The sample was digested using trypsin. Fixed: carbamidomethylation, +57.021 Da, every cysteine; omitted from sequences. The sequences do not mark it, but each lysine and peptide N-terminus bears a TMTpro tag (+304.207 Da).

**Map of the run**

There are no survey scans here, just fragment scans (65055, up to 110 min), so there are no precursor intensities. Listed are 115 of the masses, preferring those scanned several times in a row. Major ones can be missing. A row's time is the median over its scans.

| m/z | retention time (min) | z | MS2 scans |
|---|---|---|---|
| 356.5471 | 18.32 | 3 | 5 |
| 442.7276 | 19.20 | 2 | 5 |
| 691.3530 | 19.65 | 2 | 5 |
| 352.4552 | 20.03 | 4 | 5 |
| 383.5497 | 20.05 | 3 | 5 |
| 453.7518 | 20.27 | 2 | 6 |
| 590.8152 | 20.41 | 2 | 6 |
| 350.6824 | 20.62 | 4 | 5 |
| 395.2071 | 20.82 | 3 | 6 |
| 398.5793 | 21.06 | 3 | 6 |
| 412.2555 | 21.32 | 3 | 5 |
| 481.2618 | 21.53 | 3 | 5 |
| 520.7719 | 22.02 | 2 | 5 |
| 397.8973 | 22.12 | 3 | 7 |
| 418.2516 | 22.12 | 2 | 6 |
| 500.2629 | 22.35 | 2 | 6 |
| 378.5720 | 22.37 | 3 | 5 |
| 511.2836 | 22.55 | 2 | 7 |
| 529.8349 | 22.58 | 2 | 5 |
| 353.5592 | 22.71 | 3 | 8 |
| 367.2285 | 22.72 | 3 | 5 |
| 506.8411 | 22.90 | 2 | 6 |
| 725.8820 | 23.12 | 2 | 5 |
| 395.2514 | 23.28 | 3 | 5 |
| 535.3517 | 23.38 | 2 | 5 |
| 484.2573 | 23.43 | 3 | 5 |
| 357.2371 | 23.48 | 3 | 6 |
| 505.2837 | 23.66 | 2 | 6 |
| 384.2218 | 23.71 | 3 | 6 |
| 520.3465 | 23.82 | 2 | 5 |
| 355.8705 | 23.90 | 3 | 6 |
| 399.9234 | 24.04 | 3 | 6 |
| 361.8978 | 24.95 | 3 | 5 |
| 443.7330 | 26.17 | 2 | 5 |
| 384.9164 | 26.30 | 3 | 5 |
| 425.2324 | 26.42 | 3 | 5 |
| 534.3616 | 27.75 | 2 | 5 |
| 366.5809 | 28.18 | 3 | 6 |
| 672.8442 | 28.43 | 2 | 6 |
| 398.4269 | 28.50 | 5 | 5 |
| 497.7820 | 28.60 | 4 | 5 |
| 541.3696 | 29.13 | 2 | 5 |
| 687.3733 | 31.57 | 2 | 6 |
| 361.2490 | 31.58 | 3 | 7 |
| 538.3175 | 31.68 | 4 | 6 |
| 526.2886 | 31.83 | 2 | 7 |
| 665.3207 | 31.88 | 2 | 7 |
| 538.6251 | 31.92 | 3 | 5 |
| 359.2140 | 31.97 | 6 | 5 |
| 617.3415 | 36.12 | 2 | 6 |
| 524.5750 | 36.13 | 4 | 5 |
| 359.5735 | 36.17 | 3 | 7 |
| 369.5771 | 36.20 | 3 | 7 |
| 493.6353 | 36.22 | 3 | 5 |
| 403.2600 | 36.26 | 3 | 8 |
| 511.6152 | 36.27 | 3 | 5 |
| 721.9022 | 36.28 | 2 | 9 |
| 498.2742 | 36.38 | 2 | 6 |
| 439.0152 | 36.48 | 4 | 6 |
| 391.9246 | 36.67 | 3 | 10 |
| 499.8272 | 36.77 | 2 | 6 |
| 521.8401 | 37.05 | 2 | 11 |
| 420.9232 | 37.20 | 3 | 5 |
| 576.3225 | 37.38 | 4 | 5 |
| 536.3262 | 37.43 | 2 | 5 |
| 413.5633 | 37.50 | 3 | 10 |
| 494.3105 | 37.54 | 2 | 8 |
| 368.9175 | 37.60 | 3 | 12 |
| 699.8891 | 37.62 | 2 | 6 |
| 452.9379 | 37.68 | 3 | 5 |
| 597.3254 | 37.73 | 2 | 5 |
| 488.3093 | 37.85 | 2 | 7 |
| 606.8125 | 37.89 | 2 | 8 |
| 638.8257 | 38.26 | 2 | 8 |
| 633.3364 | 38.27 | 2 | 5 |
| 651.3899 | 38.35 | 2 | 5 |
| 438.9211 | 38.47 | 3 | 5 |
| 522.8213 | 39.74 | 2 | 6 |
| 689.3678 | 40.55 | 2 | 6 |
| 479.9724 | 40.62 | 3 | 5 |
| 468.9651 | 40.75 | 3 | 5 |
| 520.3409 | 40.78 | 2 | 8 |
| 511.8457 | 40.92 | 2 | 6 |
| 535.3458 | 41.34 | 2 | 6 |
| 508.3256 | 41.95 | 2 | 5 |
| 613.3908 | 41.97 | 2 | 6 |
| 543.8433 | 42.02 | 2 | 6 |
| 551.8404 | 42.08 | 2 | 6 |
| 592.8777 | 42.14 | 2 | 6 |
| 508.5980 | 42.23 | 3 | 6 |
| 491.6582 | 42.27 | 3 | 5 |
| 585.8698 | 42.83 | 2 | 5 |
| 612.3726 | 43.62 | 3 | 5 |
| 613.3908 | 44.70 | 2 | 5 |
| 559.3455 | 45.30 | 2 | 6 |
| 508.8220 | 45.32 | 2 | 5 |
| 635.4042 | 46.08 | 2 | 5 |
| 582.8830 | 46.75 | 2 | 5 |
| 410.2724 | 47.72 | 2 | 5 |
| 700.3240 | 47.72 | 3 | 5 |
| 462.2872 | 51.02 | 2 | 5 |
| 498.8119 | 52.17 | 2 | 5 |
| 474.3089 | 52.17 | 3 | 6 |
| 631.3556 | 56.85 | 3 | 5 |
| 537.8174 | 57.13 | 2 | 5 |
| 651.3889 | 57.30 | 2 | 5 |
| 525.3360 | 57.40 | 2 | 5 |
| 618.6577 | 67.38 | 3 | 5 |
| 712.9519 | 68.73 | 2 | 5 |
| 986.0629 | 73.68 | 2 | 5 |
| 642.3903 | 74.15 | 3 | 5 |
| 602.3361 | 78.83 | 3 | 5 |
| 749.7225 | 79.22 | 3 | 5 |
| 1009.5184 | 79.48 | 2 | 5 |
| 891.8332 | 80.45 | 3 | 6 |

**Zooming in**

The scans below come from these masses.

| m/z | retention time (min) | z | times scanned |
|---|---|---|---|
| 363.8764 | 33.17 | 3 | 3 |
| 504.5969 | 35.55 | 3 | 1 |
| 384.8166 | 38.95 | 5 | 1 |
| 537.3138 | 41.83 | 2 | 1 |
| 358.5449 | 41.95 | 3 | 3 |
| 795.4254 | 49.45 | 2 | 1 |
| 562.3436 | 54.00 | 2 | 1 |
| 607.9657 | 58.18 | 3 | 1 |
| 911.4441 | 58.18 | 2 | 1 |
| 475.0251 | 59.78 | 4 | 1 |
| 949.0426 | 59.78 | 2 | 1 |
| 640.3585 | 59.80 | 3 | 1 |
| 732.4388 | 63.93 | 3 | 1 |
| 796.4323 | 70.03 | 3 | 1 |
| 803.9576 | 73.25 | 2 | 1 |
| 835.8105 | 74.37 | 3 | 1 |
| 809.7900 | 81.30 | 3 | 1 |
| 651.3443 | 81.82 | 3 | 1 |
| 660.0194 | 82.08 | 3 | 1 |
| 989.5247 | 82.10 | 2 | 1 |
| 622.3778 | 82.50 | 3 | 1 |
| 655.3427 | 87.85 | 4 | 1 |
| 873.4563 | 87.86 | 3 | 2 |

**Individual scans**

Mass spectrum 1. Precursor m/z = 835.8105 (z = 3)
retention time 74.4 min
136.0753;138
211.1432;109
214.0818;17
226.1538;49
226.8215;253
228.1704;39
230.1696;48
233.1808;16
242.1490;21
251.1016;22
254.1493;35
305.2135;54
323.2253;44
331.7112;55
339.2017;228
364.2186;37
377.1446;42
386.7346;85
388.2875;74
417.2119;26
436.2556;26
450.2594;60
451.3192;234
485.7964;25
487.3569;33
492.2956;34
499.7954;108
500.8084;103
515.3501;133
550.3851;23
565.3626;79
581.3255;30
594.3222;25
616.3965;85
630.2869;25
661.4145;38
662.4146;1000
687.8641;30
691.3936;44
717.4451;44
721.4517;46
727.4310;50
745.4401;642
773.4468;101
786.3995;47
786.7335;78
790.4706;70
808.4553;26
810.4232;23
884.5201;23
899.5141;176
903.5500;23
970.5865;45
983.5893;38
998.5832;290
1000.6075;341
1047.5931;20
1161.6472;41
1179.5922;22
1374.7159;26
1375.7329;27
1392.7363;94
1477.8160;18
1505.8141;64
Top candidate: PITEPGVYSSGIPLQPNK
Confidence: 0.99
Also possible: none
Assigned peaks:
- 451.3192: y1
- 565.3626: y2
- 662.4146: y3
- 331.7112: y3 2+
- 790.4706: y4
- 903.5500: y5
- 1000.6075: y6
- 500.8084: y6 2+
- 515.3501: b2
- 616.3965: b3
- 745.4401: b4
- 899.5141: b6
- 998.5832: b7
- 1161.6472: b8
- 1392.7363: b11
- 1505.8141: b12
- 773.4468: y4-NH3
- 983.5893: y6-NH3
- 492.2956: y6-NH3 2+
- 727.4310: b4-H2O
- 1374.7159: b11-H2O
- 487.3569: a2
- 717.4451: a4
- 970.5865: a7
- 1477.8160: a12
- 211.1432: internal IP
- 242.1490: internal LQ
- 251.1016: internal YS
- 254.1493: internal PGV
- 339.2017: internal PLQ
- 417.2119: internal PGVY
- 436.2556: internal PLQP
- 136.0753: immonium Y
- 305.2135: cleaved tag

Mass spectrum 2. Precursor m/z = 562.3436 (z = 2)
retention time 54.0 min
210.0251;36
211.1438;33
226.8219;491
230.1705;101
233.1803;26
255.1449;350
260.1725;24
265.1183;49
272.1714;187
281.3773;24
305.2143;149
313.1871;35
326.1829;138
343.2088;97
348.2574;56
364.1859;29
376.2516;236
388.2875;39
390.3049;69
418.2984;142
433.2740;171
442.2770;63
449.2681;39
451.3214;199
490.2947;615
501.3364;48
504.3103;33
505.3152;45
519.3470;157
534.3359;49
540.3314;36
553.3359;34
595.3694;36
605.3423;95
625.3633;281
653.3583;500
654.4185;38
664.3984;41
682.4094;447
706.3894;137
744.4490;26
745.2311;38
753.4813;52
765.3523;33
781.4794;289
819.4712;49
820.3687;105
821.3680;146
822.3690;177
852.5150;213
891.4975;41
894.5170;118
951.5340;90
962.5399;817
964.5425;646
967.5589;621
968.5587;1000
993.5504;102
Top candidate: LTYVAPR
Confidence: 0.99
Also possible: none
Assigned peaks:
- 272.1714: y2
- 343.2088: y3
- 442.2770: y4
- 605.3423: y5
- 706.3894: y6
- 418.2984: b1
- 519.3470: b2
- 682.4094: b3
- 781.4794: b4
- 852.5150: b5
- 255.1449: y2-NH3
- 326.1829: y3-NH3
- 501.3364: b2-H2O
- 664.3984: b3-H2O
- 390.3049: a1
- 654.4185: a3
- 753.4813: a4
- 553.3359: parent-H2O 2+
- 364.1859: internal TYV
- 305.2143: cleaved tag

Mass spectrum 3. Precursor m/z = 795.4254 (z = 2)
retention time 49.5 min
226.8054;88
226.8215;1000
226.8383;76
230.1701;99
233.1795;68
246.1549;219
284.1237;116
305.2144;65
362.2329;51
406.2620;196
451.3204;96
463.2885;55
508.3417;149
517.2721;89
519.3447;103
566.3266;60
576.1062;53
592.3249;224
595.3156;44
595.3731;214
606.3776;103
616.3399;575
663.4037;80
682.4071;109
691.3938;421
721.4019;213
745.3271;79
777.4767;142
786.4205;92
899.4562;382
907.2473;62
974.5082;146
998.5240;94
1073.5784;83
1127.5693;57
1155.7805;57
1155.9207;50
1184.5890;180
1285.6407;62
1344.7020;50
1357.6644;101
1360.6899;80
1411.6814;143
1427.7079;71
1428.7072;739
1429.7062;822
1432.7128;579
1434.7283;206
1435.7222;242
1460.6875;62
Top candidate: TGEVPADVAAQ(deam)AR
Confidence: 0.98
Also possible: none
Assigned peaks:
- 246.1549: y2
- 517.2721: y5
- 616.3399: y6
- 899.4562: y9
- 998.5240: y10
- 1127.5693: y11
- 1184.5890: y12
- 406.2620: b1
- 592.3249: b3
- 691.3938: b4
- 974.5082: b7
- 1073.5784: b8
- 1344.7020: b11
- 786.4205: parent-H2O 2+
- 284.1237: internal PAD
- 305.2144: cleaved tag

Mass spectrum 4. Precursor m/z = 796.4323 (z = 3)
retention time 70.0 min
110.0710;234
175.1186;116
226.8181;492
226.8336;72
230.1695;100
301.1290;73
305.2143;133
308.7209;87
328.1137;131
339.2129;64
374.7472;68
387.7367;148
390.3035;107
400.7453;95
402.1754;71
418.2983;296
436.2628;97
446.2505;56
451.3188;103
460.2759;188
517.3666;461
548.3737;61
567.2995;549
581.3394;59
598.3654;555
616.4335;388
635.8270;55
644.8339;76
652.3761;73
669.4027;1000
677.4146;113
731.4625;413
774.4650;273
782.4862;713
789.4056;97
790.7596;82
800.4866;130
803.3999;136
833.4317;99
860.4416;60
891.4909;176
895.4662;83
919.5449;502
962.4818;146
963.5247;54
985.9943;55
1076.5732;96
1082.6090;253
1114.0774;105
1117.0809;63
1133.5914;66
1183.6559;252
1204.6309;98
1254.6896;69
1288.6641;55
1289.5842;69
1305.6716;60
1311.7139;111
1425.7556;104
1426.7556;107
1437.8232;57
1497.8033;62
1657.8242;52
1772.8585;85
Top candidate: IVVDCANGATYHIAPNVLR
Confidence: 0.99
Also possible: none
Assigned peaks:
- 175.1186: y1
- 598.3654: y5
- 669.4027: y6
- 782.4862: y7
- 919.5449: y8
- 460.2759: y8 2+
- 1082.6090: y9
- 1183.6559: y10
- 1254.6896: y11
- 1311.7139: y12
- 1425.7556: y13
- 418.2983: b1
- 517.3666: b2
- 616.4335: b3
- 731.4625: b4
- 891.4909: b5
- 1076.5732: b7
- 1133.5914: b8
- 1204.6309: b9
- 1305.6716: b10
- 803.3999: b12 2+
- 895.4662: b14 2+
- 581.3394: y5-NH3
- 652.3761: y6-NH3
- 390.3035: a1
- 790.7596: parent-NH3 3+
- 301.1290: internal YH
- 402.1754: internal TYH
- 110.0710: immonium H
- 305.2143: cleaved tag
- 1426.7556: y13 iso1

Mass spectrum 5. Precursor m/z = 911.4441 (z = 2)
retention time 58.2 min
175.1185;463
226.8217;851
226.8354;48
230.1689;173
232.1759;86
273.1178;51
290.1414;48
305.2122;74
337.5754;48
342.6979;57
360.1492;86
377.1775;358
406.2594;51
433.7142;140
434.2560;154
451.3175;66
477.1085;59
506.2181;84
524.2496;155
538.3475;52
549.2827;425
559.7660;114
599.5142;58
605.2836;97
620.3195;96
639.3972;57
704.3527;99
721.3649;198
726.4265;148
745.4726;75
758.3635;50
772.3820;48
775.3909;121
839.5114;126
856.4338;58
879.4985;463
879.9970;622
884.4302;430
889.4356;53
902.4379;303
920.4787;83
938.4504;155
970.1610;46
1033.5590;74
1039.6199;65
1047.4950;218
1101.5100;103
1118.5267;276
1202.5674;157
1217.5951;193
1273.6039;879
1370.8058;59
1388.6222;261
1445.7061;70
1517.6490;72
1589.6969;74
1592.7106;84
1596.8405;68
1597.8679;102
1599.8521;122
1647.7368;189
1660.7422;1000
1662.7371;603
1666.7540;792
Top candidate: EDATYYAVVESDR
Confidence: 0.99
Also possible: none
Assigned peaks:
- 175.1185: y1
- 290.1414: y2
- 377.1775: y3
- 506.2181: y4
- 605.2836: y5
- 704.3527: y6
- 775.3909: y7
- 938.4504: y8
- 1101.5100: y9
- 1202.5674: y10
- 1273.6039: y11
- 1388.6222: y12
- 434.2560: b1
- 549.2827: b2
- 620.3195: b3
- 721.3649: b4
- 884.4302: b5
- 1047.4950: b6
- 1118.5267: b7
- 1217.5951: b8
- 1445.7061: b10
- 273.1178: y2-NH3
- 360.1492: y3-NH3
- 758.3635: y7-NH3
- 406.2594: a1
- 856.4338: a5
- 902.4379: parent-H2O 2+
- 305.2122: cleaved tag
Looks chimeric with: SGMGM(ox)SIISTSK, charge 2, m/z 912.00; its peaks: y1 451.3175, y2 538.3475, y3 639.3972, y4 726.4265, y5 839.5114, y7 1039.6199

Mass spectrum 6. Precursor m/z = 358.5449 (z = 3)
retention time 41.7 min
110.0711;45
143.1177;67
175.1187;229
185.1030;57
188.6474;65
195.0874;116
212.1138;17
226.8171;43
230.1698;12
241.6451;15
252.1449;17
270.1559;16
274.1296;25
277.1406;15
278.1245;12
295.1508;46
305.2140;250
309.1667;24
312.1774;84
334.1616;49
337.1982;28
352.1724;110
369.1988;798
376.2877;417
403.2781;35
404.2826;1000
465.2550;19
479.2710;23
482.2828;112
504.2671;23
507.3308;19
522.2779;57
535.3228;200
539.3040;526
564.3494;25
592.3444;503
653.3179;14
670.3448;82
Top candidate: VMGIGHR
Confidence: 0.99
Also possible: none
Assigned peaks:
- 175.1187: y1
- 312.1774: y2
- 369.1988: y3
- 185.1030: y3 2+
- 482.2828: y4
- 241.6451: y4 2+
- 539.3040: y5
- 270.1559: y5 2+
- 670.3448: y6
- 404.2826: b1
- 535.3228: b2
- 592.3444: b3
- 295.1508: y2-NH3
- 352.1724: y3-NH3
- 465.2550: y4-NH3
- 522.2779: y5-NH3
- 653.3179: y6-NH3
- 376.2877: a1
- 507.3308: a2
- 564.3494: a3
- 195.0874: internal GH
- 110.0711: immonium H
- 305.2140: cleaved tag

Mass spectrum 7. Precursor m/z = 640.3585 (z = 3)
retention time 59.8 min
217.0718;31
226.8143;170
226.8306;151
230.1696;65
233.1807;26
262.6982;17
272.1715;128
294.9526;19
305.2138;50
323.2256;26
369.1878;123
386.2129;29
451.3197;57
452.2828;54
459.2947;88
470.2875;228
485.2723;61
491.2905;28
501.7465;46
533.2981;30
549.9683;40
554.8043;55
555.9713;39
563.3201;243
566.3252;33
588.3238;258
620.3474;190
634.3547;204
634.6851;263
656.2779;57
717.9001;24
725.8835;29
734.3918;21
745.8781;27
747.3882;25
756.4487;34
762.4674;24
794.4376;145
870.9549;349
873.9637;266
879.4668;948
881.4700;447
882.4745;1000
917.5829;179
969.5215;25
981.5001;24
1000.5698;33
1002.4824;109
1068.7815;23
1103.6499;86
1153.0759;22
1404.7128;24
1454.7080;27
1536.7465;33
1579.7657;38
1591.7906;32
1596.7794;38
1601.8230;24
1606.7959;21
Top candidate: FNIDADKVNPR with a sodium ion in place of a proton (+21.982 Da); the site is not settled
Confidence: 0.90
Also possible: none
Assigned peaks:
- 272.1715: y2
- 386.2129: y3
- 917.5829: y5
- 459.2947: y5 2+
- 563.3201: y7 2+
- 734.3918: y10 2+
- 452.2828: b1
- 566.3252: b2
- 794.4376: b4
- 1002.4824: b6
- 717.9001: b7 2+
- 369.1878: y3-NH3
- 554.8043: y7-NH3 2+
- 725.8835: y10-NH3 2+
- 634.3547: parent-H2O 3+
- 634.6851: parent-NH3 3+
- 305.2138: cleaved tag

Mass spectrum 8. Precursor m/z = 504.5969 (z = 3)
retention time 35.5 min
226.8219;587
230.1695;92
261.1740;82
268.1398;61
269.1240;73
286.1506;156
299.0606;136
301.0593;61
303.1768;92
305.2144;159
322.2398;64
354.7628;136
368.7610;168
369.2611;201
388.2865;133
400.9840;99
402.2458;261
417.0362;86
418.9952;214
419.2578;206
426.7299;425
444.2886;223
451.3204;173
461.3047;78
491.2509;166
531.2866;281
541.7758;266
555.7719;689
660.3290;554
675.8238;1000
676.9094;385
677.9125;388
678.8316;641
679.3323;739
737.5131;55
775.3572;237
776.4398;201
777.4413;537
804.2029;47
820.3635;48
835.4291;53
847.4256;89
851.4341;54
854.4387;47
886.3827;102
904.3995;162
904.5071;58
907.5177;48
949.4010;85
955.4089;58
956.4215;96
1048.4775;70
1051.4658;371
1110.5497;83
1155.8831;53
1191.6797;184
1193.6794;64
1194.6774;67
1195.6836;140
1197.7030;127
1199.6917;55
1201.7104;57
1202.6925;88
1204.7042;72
Top candidate: RFQ(deam)DEEVQR
Confidence: 0.99
Also possible: none
Assigned peaks:
- 303.1768: y2
- 402.2458: y3
- 531.2866: y4
- 660.3290: y5
- 775.3572: y6
- 904.3995: y7
- 1051.4658: y8
- 426.7299: b4 2+
- 491.2509: b5 2+
- 555.7719: b6 2+
- 286.1506: y2-NH3
- 886.3827: y7-H2O
- 835.4291: b4-NH3
- 305.2144: cleaved tag

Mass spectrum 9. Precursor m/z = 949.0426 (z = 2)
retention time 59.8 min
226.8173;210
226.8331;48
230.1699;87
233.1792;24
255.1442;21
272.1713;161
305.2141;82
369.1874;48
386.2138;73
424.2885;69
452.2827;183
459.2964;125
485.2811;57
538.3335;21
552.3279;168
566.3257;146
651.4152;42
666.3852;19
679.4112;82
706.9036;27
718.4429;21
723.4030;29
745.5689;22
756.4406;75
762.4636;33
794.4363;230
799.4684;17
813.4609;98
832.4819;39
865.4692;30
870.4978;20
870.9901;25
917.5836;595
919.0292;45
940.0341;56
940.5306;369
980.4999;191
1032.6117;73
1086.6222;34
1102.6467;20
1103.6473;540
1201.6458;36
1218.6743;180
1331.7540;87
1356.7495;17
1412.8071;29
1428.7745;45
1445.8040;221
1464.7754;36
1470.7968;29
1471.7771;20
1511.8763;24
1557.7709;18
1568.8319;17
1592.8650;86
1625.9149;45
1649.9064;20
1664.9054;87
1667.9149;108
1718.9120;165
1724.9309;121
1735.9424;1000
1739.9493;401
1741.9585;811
Relative to scan 7, the neutral mass is about 21.98 Da lighter. Recurring here: that scan's b1, b2, b4, y2, y3, y5 and y5 2+. Moved by the same mass, divided by the ion's charge: scan 7's b6 to 980.4999, b7 2+ to 706.9036, y7 2+ to 552.3279, y10 2+ to 723.4030.
Top candidate: FNIDADKVNPR
Confidence: 0.99
Also possible: none
Assigned peaks:
- 272.1713: y2
- 386.2138: y3
- 485.2811: y4
- 917.5836: y5
- 459.2964: y5 2+
- 1032.6117: y6
- 1103.6473: y7
- 552.3279: y7 2+
- 1218.6743: y8
- 1331.7540: y9
- 666.3852: y9 2+
- 1445.8040: y10
- 723.4030: y10 2+
- 452.2827: b1
- 566.3257: b2
- 679.4112: b3
- 794.4363: b4
- 865.4692: b5
- 980.4999: b6
- 1412.8071: b7
- 706.9036: b7 2+
- 1511.8763: b8
- 756.4406: b8 2+
- 1625.9149: b9
- 813.4609: b9 2+
- 255.1442: y2-NH3
- 369.1874: y3-NH3
- 1086.6222: y7-NH3
- 1201.6458: y8-NH3
- 1428.7745: y10-NH3
- 424.2885: a1
- 538.3335: a2
- 651.4152: a3
- 940.0341: parent-H2O 2+
- 940.5306: parent-NH3 2+
- 718.4429: internal ADKV
- 305.2141: cleaved tag

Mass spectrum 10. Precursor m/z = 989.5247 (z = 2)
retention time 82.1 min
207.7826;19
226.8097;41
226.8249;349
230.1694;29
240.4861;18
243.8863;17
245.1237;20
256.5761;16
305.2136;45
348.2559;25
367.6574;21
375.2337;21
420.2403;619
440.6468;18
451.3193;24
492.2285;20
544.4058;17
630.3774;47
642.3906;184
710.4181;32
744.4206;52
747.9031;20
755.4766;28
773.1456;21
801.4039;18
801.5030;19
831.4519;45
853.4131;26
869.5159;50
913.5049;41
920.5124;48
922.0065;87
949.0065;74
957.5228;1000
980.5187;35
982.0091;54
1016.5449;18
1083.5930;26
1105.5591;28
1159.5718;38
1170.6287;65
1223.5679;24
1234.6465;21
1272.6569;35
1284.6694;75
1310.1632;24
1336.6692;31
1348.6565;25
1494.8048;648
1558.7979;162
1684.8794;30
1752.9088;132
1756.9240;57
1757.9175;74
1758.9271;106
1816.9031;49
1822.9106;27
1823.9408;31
Top candidate: DPLNSMM(ox)NIPAVLSR
Confidence: 0.80
Also possible: DPLNSM(ox)MNIPAVLSR, 0.20
The doubt is over which residue is modified.
Assigned peaks, assuming the first:
- 375.2337: y3
- 642.3906: y6
- 755.4766: y7
- 869.5159: y8
- 1016.5449: y9
- 1348.6565: y12
- 1558.7979: y14
- 420.2403: b1
- 630.3774: b3
- 744.4206: b4
- 831.4519: b5
- 1223.5679: b8
- 1336.6692: b9
- 245.1237: y2-NH3
- 1083.5930: y10-CH4SO
- 1170.6287: y11-CH4SO
- 1284.6694: y12-CH4SO
- 1494.8048: y14-CH4SO
- 1159.5718: b8-CH4SO
- 1272.6569: b9-CH4SO
- 957.5228: parent-CH4SO 2+
- 980.5187: parent-H2O 2+
- 305.2136: cleaved tag

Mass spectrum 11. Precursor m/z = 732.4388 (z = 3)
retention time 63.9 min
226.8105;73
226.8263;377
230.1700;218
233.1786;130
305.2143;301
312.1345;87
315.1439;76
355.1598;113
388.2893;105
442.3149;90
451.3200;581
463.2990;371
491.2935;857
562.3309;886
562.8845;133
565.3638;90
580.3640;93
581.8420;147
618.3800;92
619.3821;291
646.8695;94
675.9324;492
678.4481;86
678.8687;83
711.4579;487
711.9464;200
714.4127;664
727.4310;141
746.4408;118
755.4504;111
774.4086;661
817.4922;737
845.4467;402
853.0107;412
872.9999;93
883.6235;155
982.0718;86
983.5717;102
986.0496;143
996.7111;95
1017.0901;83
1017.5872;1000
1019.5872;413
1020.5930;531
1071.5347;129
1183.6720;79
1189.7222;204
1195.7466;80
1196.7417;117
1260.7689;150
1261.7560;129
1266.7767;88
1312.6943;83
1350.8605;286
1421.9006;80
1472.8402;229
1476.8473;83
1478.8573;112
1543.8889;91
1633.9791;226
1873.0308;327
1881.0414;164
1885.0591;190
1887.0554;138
Top candidate: WAPDAPEQLKK
Confidence: 0.99
Also possible: none
Assigned peaks:
- 451.3200: y1
- 883.6235: y2
- 442.3149: y2 2+
- 996.7111: y3
- 562.8845: y4 2+
- 1350.8605: y6
- 675.9324: y6 2+
- 1421.9006: y7
- 711.4579: y7 2+
- 1633.9791: y9
- 817.4922: y9 2+
- 853.0107: y10 2+
- 491.2935: b1
- 562.3309: b2
- 774.4086: b4
- 845.4467: b5
- 1071.5347: b7
- 1312.6943: b9
- 872.9999: b10 2+
- 463.2990: a1
- 355.1598: internal PEQ
- 305.2143: cleaved tag

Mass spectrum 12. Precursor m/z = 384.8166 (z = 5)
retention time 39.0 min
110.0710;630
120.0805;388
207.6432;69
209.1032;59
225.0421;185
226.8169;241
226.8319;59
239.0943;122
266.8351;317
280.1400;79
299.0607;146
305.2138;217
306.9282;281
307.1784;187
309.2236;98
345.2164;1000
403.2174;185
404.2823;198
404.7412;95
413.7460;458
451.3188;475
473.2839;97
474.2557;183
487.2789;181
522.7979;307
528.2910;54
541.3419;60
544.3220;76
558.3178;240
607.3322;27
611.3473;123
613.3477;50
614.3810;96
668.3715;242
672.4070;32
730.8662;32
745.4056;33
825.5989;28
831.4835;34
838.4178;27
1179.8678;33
Top candidate: RLDHFAAHGCK
Confidence: 0.99
Also possible: none
Assigned peaks:
- 451.3188: y1
- 611.3473: y2
- 668.3715: y3
- 403.2174: y4 2+
- 474.2557: y6 2+
- 345.2164: b3 2+
- 413.7460: b4 2+
- 487.2789: b5 2+
- 522.7979: b6 2+
- 558.3178: b7 2+
- 404.7412: b4-H2O 2+
- 209.1032: internal AH
- 280.1400: internal AAH
- 110.0710: immonium H
- 120.0805: immonium F
- 305.2138: cleaved tag

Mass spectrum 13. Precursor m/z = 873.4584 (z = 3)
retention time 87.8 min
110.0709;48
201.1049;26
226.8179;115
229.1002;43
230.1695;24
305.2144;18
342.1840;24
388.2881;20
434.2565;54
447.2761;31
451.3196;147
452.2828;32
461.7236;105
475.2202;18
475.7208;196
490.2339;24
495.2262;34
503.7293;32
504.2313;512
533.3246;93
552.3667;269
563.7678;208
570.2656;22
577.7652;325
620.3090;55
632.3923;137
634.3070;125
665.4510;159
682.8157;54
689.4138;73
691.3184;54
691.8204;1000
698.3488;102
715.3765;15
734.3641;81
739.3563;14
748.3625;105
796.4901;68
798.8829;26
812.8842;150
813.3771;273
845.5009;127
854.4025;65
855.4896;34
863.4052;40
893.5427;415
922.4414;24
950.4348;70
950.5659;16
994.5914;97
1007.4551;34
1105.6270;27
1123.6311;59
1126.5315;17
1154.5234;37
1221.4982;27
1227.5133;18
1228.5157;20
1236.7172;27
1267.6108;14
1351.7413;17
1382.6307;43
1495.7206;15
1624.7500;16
Top candidate: FMDDHGFLDIETPMLTK
Confidence: 0.99
Also possible: none
Assigned peaks:
- 451.3196: y1
- 552.3667: y2
- 665.4510: y3
- 796.4901: y4
- 893.5427: y5
- 447.2761: y5 2+
- 994.5914: y6
- 1123.6311: y7
- 1236.7172: y8
- 1351.7413: y9
- 452.2828: b1
- 698.3488: b3
- 813.3771: b4
- 950.4348: b5
- 475.7208: b5 2+
- 1007.4551: b6
- 504.2313: b6 2+
- 1154.5234: b7
- 577.7652: b7 2+
- 1267.6108: b8
- 634.3070: b8 2+
- 1382.6307: b9
- 691.8204: b9 2+
- 1495.7206: b10
- 748.3625: b10 2+
- 1624.7500: b11
- 812.8842: b11 2+
- 863.4052: b12 2+
- 1105.6270: y7-H2O
- 495.2262: b6-H2O 2+
- 682.8157: b9-H2O 2+
- 739.3563: b10-H2O 2+
- 854.4025: b12-H2O 2+
- 922.4414: a5
- 1126.5315: a7
- 201.1049: internal PM-CO
- 229.1002: internal PM
- 342.1840: internal PML
- 110.0709: immonium H
- 305.2144: cleaved tag

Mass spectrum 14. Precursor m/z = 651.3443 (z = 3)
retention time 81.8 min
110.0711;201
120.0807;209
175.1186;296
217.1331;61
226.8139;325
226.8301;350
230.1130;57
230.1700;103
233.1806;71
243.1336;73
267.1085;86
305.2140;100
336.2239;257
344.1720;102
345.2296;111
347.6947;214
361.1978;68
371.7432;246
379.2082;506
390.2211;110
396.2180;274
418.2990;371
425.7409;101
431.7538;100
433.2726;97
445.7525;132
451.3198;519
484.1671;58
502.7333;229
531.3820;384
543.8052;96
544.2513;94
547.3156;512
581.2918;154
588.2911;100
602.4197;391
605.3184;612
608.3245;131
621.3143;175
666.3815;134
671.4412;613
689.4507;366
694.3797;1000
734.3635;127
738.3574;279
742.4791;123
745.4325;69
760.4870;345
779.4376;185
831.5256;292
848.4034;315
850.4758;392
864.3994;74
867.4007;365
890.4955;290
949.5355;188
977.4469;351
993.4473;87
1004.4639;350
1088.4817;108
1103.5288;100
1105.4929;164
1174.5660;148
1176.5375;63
Top candidate: LLASASQENEPFWR
Confidence: 0.99
Also possible: none
Assigned peaks:
- 175.1186: y1
- 361.1978: y2
- 605.3184: y4
- 734.3635: y5
- 848.4034: y6
- 977.4469: y7
- 418.2990: b1
- 531.3820: b2
- 602.4197: b3
- 689.4507: b4
- 760.4870: b5
- 344.1720: y2-NH3
- 588.2911: y4-NH3
- 1088.4817: y8-NH3
- 544.2513: y8-H2O 2+
- 671.4412: b4-H2O
- 742.4791: b5-H2O
- 230.1130: internal ASA
- 120.0807: immonium F
- 305.2140: cleaved tag

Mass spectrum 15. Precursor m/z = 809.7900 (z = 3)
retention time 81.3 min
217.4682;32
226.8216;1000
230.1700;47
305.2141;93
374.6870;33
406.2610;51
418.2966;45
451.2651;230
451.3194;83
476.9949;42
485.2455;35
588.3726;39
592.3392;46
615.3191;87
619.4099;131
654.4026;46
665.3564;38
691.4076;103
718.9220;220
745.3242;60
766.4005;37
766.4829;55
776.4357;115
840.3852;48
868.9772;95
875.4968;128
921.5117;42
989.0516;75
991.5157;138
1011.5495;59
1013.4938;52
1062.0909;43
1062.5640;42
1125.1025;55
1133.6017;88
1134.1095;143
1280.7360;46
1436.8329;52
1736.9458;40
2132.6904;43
Top candidate: TWVGGAN(deam)EKPLVDYLR
Confidence: 0.99
Also possible: none
Assigned peaks:
- 451.2651: y3
- 665.3564: y5
- 875.4968: y7
- 654.4026: y8 2+
- 1436.8329: y9
- 718.9220: y9 2+
- 776.4357: y10 2+
- 1736.9458: y13
- 868.9772: y13 2+
- 1011.5495: y15 2+
- 406.2610: b1
- 592.3392: b2
- 691.4076: b3
- 991.5157: b7
- 989.0516: b13 2+
- 305.2141: cleaved tag

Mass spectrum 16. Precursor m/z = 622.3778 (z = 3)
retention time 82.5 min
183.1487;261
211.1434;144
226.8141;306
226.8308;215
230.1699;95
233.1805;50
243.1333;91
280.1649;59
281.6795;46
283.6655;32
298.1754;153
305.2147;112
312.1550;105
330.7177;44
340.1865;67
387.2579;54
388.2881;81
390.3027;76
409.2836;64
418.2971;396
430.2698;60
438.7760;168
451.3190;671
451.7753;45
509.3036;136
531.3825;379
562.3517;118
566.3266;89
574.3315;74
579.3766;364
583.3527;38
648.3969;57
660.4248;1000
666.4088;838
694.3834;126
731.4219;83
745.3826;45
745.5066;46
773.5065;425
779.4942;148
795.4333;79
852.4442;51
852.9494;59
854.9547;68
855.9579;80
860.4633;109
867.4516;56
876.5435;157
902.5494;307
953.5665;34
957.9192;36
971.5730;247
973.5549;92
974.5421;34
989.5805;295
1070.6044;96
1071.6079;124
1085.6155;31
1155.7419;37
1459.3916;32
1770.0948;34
Top candidate: LIELESPLSQK
Confidence: 0.99
Also possible: none
Assigned peaks:
- 451.3190: y1
- 579.3766: y2
- 666.4088: y3
- 779.4942: y4
- 876.5435: y5
- 438.7760: y5 2+
- 418.2971: b1
- 531.3825: b2
- 660.4248: b3
- 773.5065: b4
- 902.5494: b5
- 989.5805: b6
- 562.3517: y2-NH3
- 281.6795: y2-NH3 2+
- 648.3969: y3-H2O
- 971.5730: b6-H2O
- 390.3027: a1
- 183.1487: internal PL-CO
- 211.1434: internal PL
- 243.1333: internal IE
- 280.1649: internal SPL-H2O
- 298.1754: internal SPL
- 305.2147: cleaved tag

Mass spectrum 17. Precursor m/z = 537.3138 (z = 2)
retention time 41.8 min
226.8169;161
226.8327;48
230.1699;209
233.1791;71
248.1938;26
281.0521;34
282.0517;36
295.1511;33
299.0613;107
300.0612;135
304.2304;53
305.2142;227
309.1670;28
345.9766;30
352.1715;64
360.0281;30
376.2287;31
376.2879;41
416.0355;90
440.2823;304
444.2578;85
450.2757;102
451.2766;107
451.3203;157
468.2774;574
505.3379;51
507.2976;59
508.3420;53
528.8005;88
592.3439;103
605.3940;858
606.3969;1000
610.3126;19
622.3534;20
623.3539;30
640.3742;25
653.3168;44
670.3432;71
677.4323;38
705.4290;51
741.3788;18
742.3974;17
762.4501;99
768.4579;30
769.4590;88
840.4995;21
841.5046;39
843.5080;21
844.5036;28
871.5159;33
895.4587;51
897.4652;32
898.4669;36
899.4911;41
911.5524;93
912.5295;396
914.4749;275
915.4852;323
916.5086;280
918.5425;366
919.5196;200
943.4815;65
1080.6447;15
Top candidate: VMGIGHR
Confidence: 0.90
Also possible: none
Assigned peaks:
- 670.3432: y6
- 592.3439: b3
- 705.4290: b4
- 762.4501: b5
- 295.1511: y2-NH3
- 352.1715: y3-NH3
- 653.3168: y6-NH3
- 376.2879: a1
- 677.4323: a4
- 528.8005: parent-NH3 2+
- 305.2142: cleaved tag

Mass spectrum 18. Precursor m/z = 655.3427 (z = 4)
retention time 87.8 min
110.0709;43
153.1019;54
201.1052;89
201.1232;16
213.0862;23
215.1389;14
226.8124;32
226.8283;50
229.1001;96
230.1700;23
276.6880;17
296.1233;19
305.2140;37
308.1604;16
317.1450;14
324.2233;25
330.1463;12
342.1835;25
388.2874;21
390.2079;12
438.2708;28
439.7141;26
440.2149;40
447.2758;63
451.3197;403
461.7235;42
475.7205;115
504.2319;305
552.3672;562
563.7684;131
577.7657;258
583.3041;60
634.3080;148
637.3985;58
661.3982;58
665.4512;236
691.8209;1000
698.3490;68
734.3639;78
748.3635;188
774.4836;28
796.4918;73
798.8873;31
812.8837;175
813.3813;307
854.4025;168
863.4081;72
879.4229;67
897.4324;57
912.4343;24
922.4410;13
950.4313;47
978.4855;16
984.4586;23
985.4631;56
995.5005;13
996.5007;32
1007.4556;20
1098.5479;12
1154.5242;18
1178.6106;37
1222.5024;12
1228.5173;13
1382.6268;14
Same neutral mass as scan 13, in a different charge state and at about the same time. Recurring here: scan 13's b10 2+, b11 2+, b12 2+, y1, y2, y3, y4 and y5 2+.
Top candidate: FMDDHGFLDIETPMLTK
Confidence: 0.99
Also possible: none
Assigned peaks:
- 451.3197: y1
- 552.3672: y2
- 276.6880: y2 2+
- 665.4512: y3
- 796.4918: y4
- 447.2758: y5 2+
- 698.3490: b3
- 813.3813: b4
- 950.4313: b5
- 475.7205: b5 2+
- 1007.4556: b6
- 504.2319: b6 2+
- 1154.5242: b7
- 577.7657: b7 2+
- 634.3080: b8 2+
- 1382.6268: b9
- 691.8209: b9 2+
- 748.3635: b10 2+
- 812.8837: b11 2+
- 863.4081: b12 2+
- 324.2233: y3-H2O 2+
- 438.2708: y5-H2O 2+
- 854.4025: b12-H2O 2+
- 922.4410: a5
- 201.1052: internal PM-CO
- 215.1389: internal LT
- 229.1001: internal PM
- 330.1463: internal TPM
- 342.1835: internal PML
- 110.0709: immonium H
- 305.2140: cleaved tag

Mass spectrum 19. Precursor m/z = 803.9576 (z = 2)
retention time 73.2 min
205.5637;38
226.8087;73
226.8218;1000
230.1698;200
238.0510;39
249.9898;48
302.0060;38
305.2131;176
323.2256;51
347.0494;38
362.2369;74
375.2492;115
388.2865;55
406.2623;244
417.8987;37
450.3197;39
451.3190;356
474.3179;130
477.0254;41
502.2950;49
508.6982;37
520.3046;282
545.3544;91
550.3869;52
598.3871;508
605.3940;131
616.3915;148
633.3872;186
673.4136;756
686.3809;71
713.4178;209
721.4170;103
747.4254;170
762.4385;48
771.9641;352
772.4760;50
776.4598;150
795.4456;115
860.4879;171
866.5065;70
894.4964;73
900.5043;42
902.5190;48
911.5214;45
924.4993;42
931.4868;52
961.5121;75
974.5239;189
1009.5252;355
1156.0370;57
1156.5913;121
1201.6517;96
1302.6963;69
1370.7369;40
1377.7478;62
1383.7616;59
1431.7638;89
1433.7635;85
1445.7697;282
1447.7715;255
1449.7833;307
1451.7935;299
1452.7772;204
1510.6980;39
Top candidate: TNINFDFK
Confidence: 0.99
Also possible: none
Assigned peaks:
- 451.3190: y1
- 598.3871: y2
- 713.4178: y3
- 860.4879: y4
- 974.5239: y5
- 1201.6517: y7
- 406.2623: b1
- 520.3046: b2
- 633.3872: b3
- 747.4254: b4
- 894.4964: b5
- 1009.5252: b6
- 1156.5913: b7
- 502.2950: b2-H2O
- 605.3940: a3
- 866.5065: a5
- 795.4456: parent-NH3 2+
- 305.2131: cleaved tag

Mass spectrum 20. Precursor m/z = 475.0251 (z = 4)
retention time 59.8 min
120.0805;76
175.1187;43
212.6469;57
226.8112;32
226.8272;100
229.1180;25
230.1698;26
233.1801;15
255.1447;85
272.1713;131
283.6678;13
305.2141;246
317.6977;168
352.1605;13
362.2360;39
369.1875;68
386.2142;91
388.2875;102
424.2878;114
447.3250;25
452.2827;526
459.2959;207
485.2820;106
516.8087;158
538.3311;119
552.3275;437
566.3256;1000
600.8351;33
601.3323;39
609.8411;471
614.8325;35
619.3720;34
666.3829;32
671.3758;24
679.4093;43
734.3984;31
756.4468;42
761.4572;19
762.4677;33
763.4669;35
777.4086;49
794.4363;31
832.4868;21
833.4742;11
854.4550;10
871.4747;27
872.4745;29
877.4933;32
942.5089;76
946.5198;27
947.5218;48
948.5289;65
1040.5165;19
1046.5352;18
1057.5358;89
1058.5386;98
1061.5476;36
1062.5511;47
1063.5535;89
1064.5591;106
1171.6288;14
The same neutral mass as scan 9, in a different charge state and at about the same time. Recurring here: scan 9's b3, b4, y2, y3, y4, y5 2+, y7 2+ and y9 2+.
Top candidate: FNIDADKVNPR
Confidence: 0.99
Also possible: none
Assigned peaks:
- 175.1187: y1
- 272.1713: y2
- 386.2142: y3
- 485.2820: y4
- 459.2959: y5 2+
- 516.8087: y6 2+
- 552.3275: y7 2+
- 609.8411: y8 2+
- 666.3829: y9 2+
- 452.2827: b1
- 566.3256: b2
- 679.4093: b3
- 794.4363: b4
- 255.1447: y2-NH3
- 369.1875: y3-NH3
- 600.8351: y8-H2O 2+
- 601.3323: y8-NH3 2+
- 777.4086: b4-NH3
- 424.2878: a1
- 538.3311: a2
- 229.1180: internal ID
- 619.3720: internal ADK
- 734.3984: internal DADK
- 120.0805: immonium F
- 305.2141: cleaved tag

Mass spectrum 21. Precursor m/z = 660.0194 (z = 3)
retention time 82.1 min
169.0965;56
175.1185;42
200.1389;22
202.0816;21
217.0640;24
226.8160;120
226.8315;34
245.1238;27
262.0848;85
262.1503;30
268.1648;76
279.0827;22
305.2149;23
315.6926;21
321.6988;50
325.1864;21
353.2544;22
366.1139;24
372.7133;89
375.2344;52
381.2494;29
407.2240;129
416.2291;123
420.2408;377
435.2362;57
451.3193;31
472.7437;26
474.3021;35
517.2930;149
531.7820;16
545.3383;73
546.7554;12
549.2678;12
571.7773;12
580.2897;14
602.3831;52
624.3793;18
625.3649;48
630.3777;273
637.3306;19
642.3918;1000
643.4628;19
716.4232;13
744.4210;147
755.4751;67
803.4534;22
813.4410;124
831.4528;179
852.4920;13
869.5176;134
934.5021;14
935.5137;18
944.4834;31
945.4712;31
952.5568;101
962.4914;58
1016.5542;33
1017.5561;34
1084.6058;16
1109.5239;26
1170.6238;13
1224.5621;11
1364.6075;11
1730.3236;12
Top candidate: DPLNSMM(ox)NIPAVLSR
Confidence: 0.99
Also possible: none
Assigned peaks:
- 175.1185: y1
- 262.1503: y2
- 375.2344: y3
- 474.3021: y4
- 545.3383: y5
- 642.3918: y6
- 321.6988: y6 2+
- 755.4751: y7
- 869.5176: y8
- 1016.5542: y9
- 420.2408: b1
- 517.2930: b2
- 630.3777: b3
- 744.4210: b4
- 831.4528: b5
- 962.4914: b6
- 1109.5239: b7
- 245.1238: y2-NH3
- 624.3793: y6-H2O
- 625.3649: y6-NH3
- 852.4920: y8-NH3
- 952.5568: y9-CH4SO
- 1170.6238: y11-CH4SO
- 813.4410: b5-H2O
- 944.4834: b6-H2O
- 945.4712: b6-NH3
- 602.3831: a3
- 716.4232: a4
- 803.4534: a5
- 934.5021: a6
- 169.0965: internal PA
- 202.0816: internal NS
- 262.0848: internal M(ox)N
- 268.1648: internal PAV
- 279.0827: internal MM(ox)
- 325.1864: internal PLN
- 366.1139: internal SMM(ox)
- 381.2494: internal IPAV
- 305.2149: cleaved tag
- 1017.5561: y9 iso1

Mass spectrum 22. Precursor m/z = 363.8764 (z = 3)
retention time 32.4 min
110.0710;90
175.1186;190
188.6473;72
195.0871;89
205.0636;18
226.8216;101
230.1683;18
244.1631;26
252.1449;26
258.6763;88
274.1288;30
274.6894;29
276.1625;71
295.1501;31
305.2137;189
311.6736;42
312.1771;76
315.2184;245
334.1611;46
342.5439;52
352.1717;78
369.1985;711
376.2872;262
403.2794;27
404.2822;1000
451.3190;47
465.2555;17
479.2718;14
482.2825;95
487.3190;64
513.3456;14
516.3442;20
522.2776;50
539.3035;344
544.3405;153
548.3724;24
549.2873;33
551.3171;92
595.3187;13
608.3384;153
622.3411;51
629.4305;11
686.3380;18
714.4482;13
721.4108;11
Compared with scan 6, this peptide measures about 15.99 Da heavier. The peaks in common include that scan's b1, y1, y2, y3, y4 and y5. Shifted by that mass: that scan's b2 to 551.3171, b3 to 608.3384, y6 to 686.3380.
Top candidate: VM(ox)GIGHR
Confidence: 0.99
Also possible: none
Assigned peaks:
- 175.1186: y1
- 312.1771: y2
- 369.1985: y3
- 482.2825: y4
- 539.3035: y5
- 686.3380: y6
- 404.2822: b1
- 551.3171: b2
- 608.3384: b3
- 295.1501: y2-NH3
- 352.1717: y3-NH3
- 465.2555: y4-NH3
- 522.2776: y5-NH3
- 622.3411: y6-CH4SO
- 487.3190: b2-CH4SO
- 544.3405: b3-CH4SO
- 714.4482: b5-CH4SO
- 376.2872: a1
- 342.5439: parent-CH4SO 3+
- 195.0871: internal GH
- 205.0636: internal M(ox)G
- 110.0710: immonium H
- 305.2137: cleaved tag

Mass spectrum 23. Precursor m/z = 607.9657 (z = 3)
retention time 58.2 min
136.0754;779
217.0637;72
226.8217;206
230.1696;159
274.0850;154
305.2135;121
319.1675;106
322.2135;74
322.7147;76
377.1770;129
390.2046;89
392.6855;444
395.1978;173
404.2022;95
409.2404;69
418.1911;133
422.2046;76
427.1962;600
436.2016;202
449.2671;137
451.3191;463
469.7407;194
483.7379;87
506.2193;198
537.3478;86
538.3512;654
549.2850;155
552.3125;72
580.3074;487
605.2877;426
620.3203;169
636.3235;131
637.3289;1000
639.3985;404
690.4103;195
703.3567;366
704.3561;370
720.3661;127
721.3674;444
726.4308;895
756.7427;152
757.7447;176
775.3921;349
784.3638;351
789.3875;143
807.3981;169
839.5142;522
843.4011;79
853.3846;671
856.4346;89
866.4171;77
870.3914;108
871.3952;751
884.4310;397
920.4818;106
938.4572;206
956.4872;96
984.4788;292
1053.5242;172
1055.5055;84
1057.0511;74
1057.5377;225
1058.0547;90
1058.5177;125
Same neutral mass as scan 5, in a different charge state and at about the same time. Recurring here: that scan's b4, b5, y3, y4, y5, y6, y7 and y8.
Top candidate: EDATYYAVVESDR
Confidence: 0.99
Also possible: none
Assigned peaks:
- 377.1770: y3
- 506.2193: y4
- 605.2877: y5
- 704.3561: y6
- 775.3921: y7
- 938.4572: y8
- 549.2850: b2
- 620.3203: b3
- 721.3674: b4
- 884.4310: b5
- 703.3567: b4-H2O
- 866.4171: b5-H2O
- 856.4346: a5
- 136.0754: immonium Y
- 305.2135: cleaved tag
Looks chimeric with: SGMGM(ox)SIISTSK, charge 3, m/z 608.33; its peaks: b2 449.2671, y1 451.3191, y2 538.3512, b3 580.3074, b4 637.3289, y3 639.3985, y4 726.4308, b5 784.3638, y5 839.5142, b6 871.3952, b7 984.4788

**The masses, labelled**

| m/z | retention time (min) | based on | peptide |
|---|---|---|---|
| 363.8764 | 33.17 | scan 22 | VM(ox)GIGHR |
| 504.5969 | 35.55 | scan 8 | RFQ(deam)DEEVQR |
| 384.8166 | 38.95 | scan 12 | RLDHFAAHGCK |
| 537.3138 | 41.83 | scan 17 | VMGIGHR |
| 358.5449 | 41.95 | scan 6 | VMGIGHR |
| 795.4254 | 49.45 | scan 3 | TGEVPADVAAQ(deam)AR |
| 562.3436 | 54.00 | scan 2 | LTYVAPR |
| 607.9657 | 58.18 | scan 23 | EDATYYAVVESDR |
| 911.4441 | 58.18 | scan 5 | EDATYYAVVESDR |
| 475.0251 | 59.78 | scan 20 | FNIDADKVNPR |
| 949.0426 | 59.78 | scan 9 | FNIDADKVNPR |
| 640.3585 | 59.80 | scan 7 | FNIDADKVNPR plus a sodium ion in place of a proton (+21.982 Da), site not determined |
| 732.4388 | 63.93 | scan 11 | WAPDAPEQLKK |
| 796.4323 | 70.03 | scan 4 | IVVDCANGATYHIAPNVLR |
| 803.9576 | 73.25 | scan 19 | TNINFDFK |
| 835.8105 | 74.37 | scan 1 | PITEPGVYSSGIPLQPNK |
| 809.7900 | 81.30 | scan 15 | TWVGGAN(deam)EKPLVDYLR |
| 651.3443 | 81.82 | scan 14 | LLASASQENEPFWR |
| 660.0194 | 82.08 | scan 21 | DPLNSMM(ox)NIPAVLSR |
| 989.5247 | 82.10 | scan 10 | DPLNSMM(ox)NIPAVLSR (site uncertain) |
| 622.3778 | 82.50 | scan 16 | LIELESPLSQK |
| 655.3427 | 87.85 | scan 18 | FMDDHGFLDIETPMLTK |
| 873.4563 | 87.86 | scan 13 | FMDDHGFLDIETPMLTK |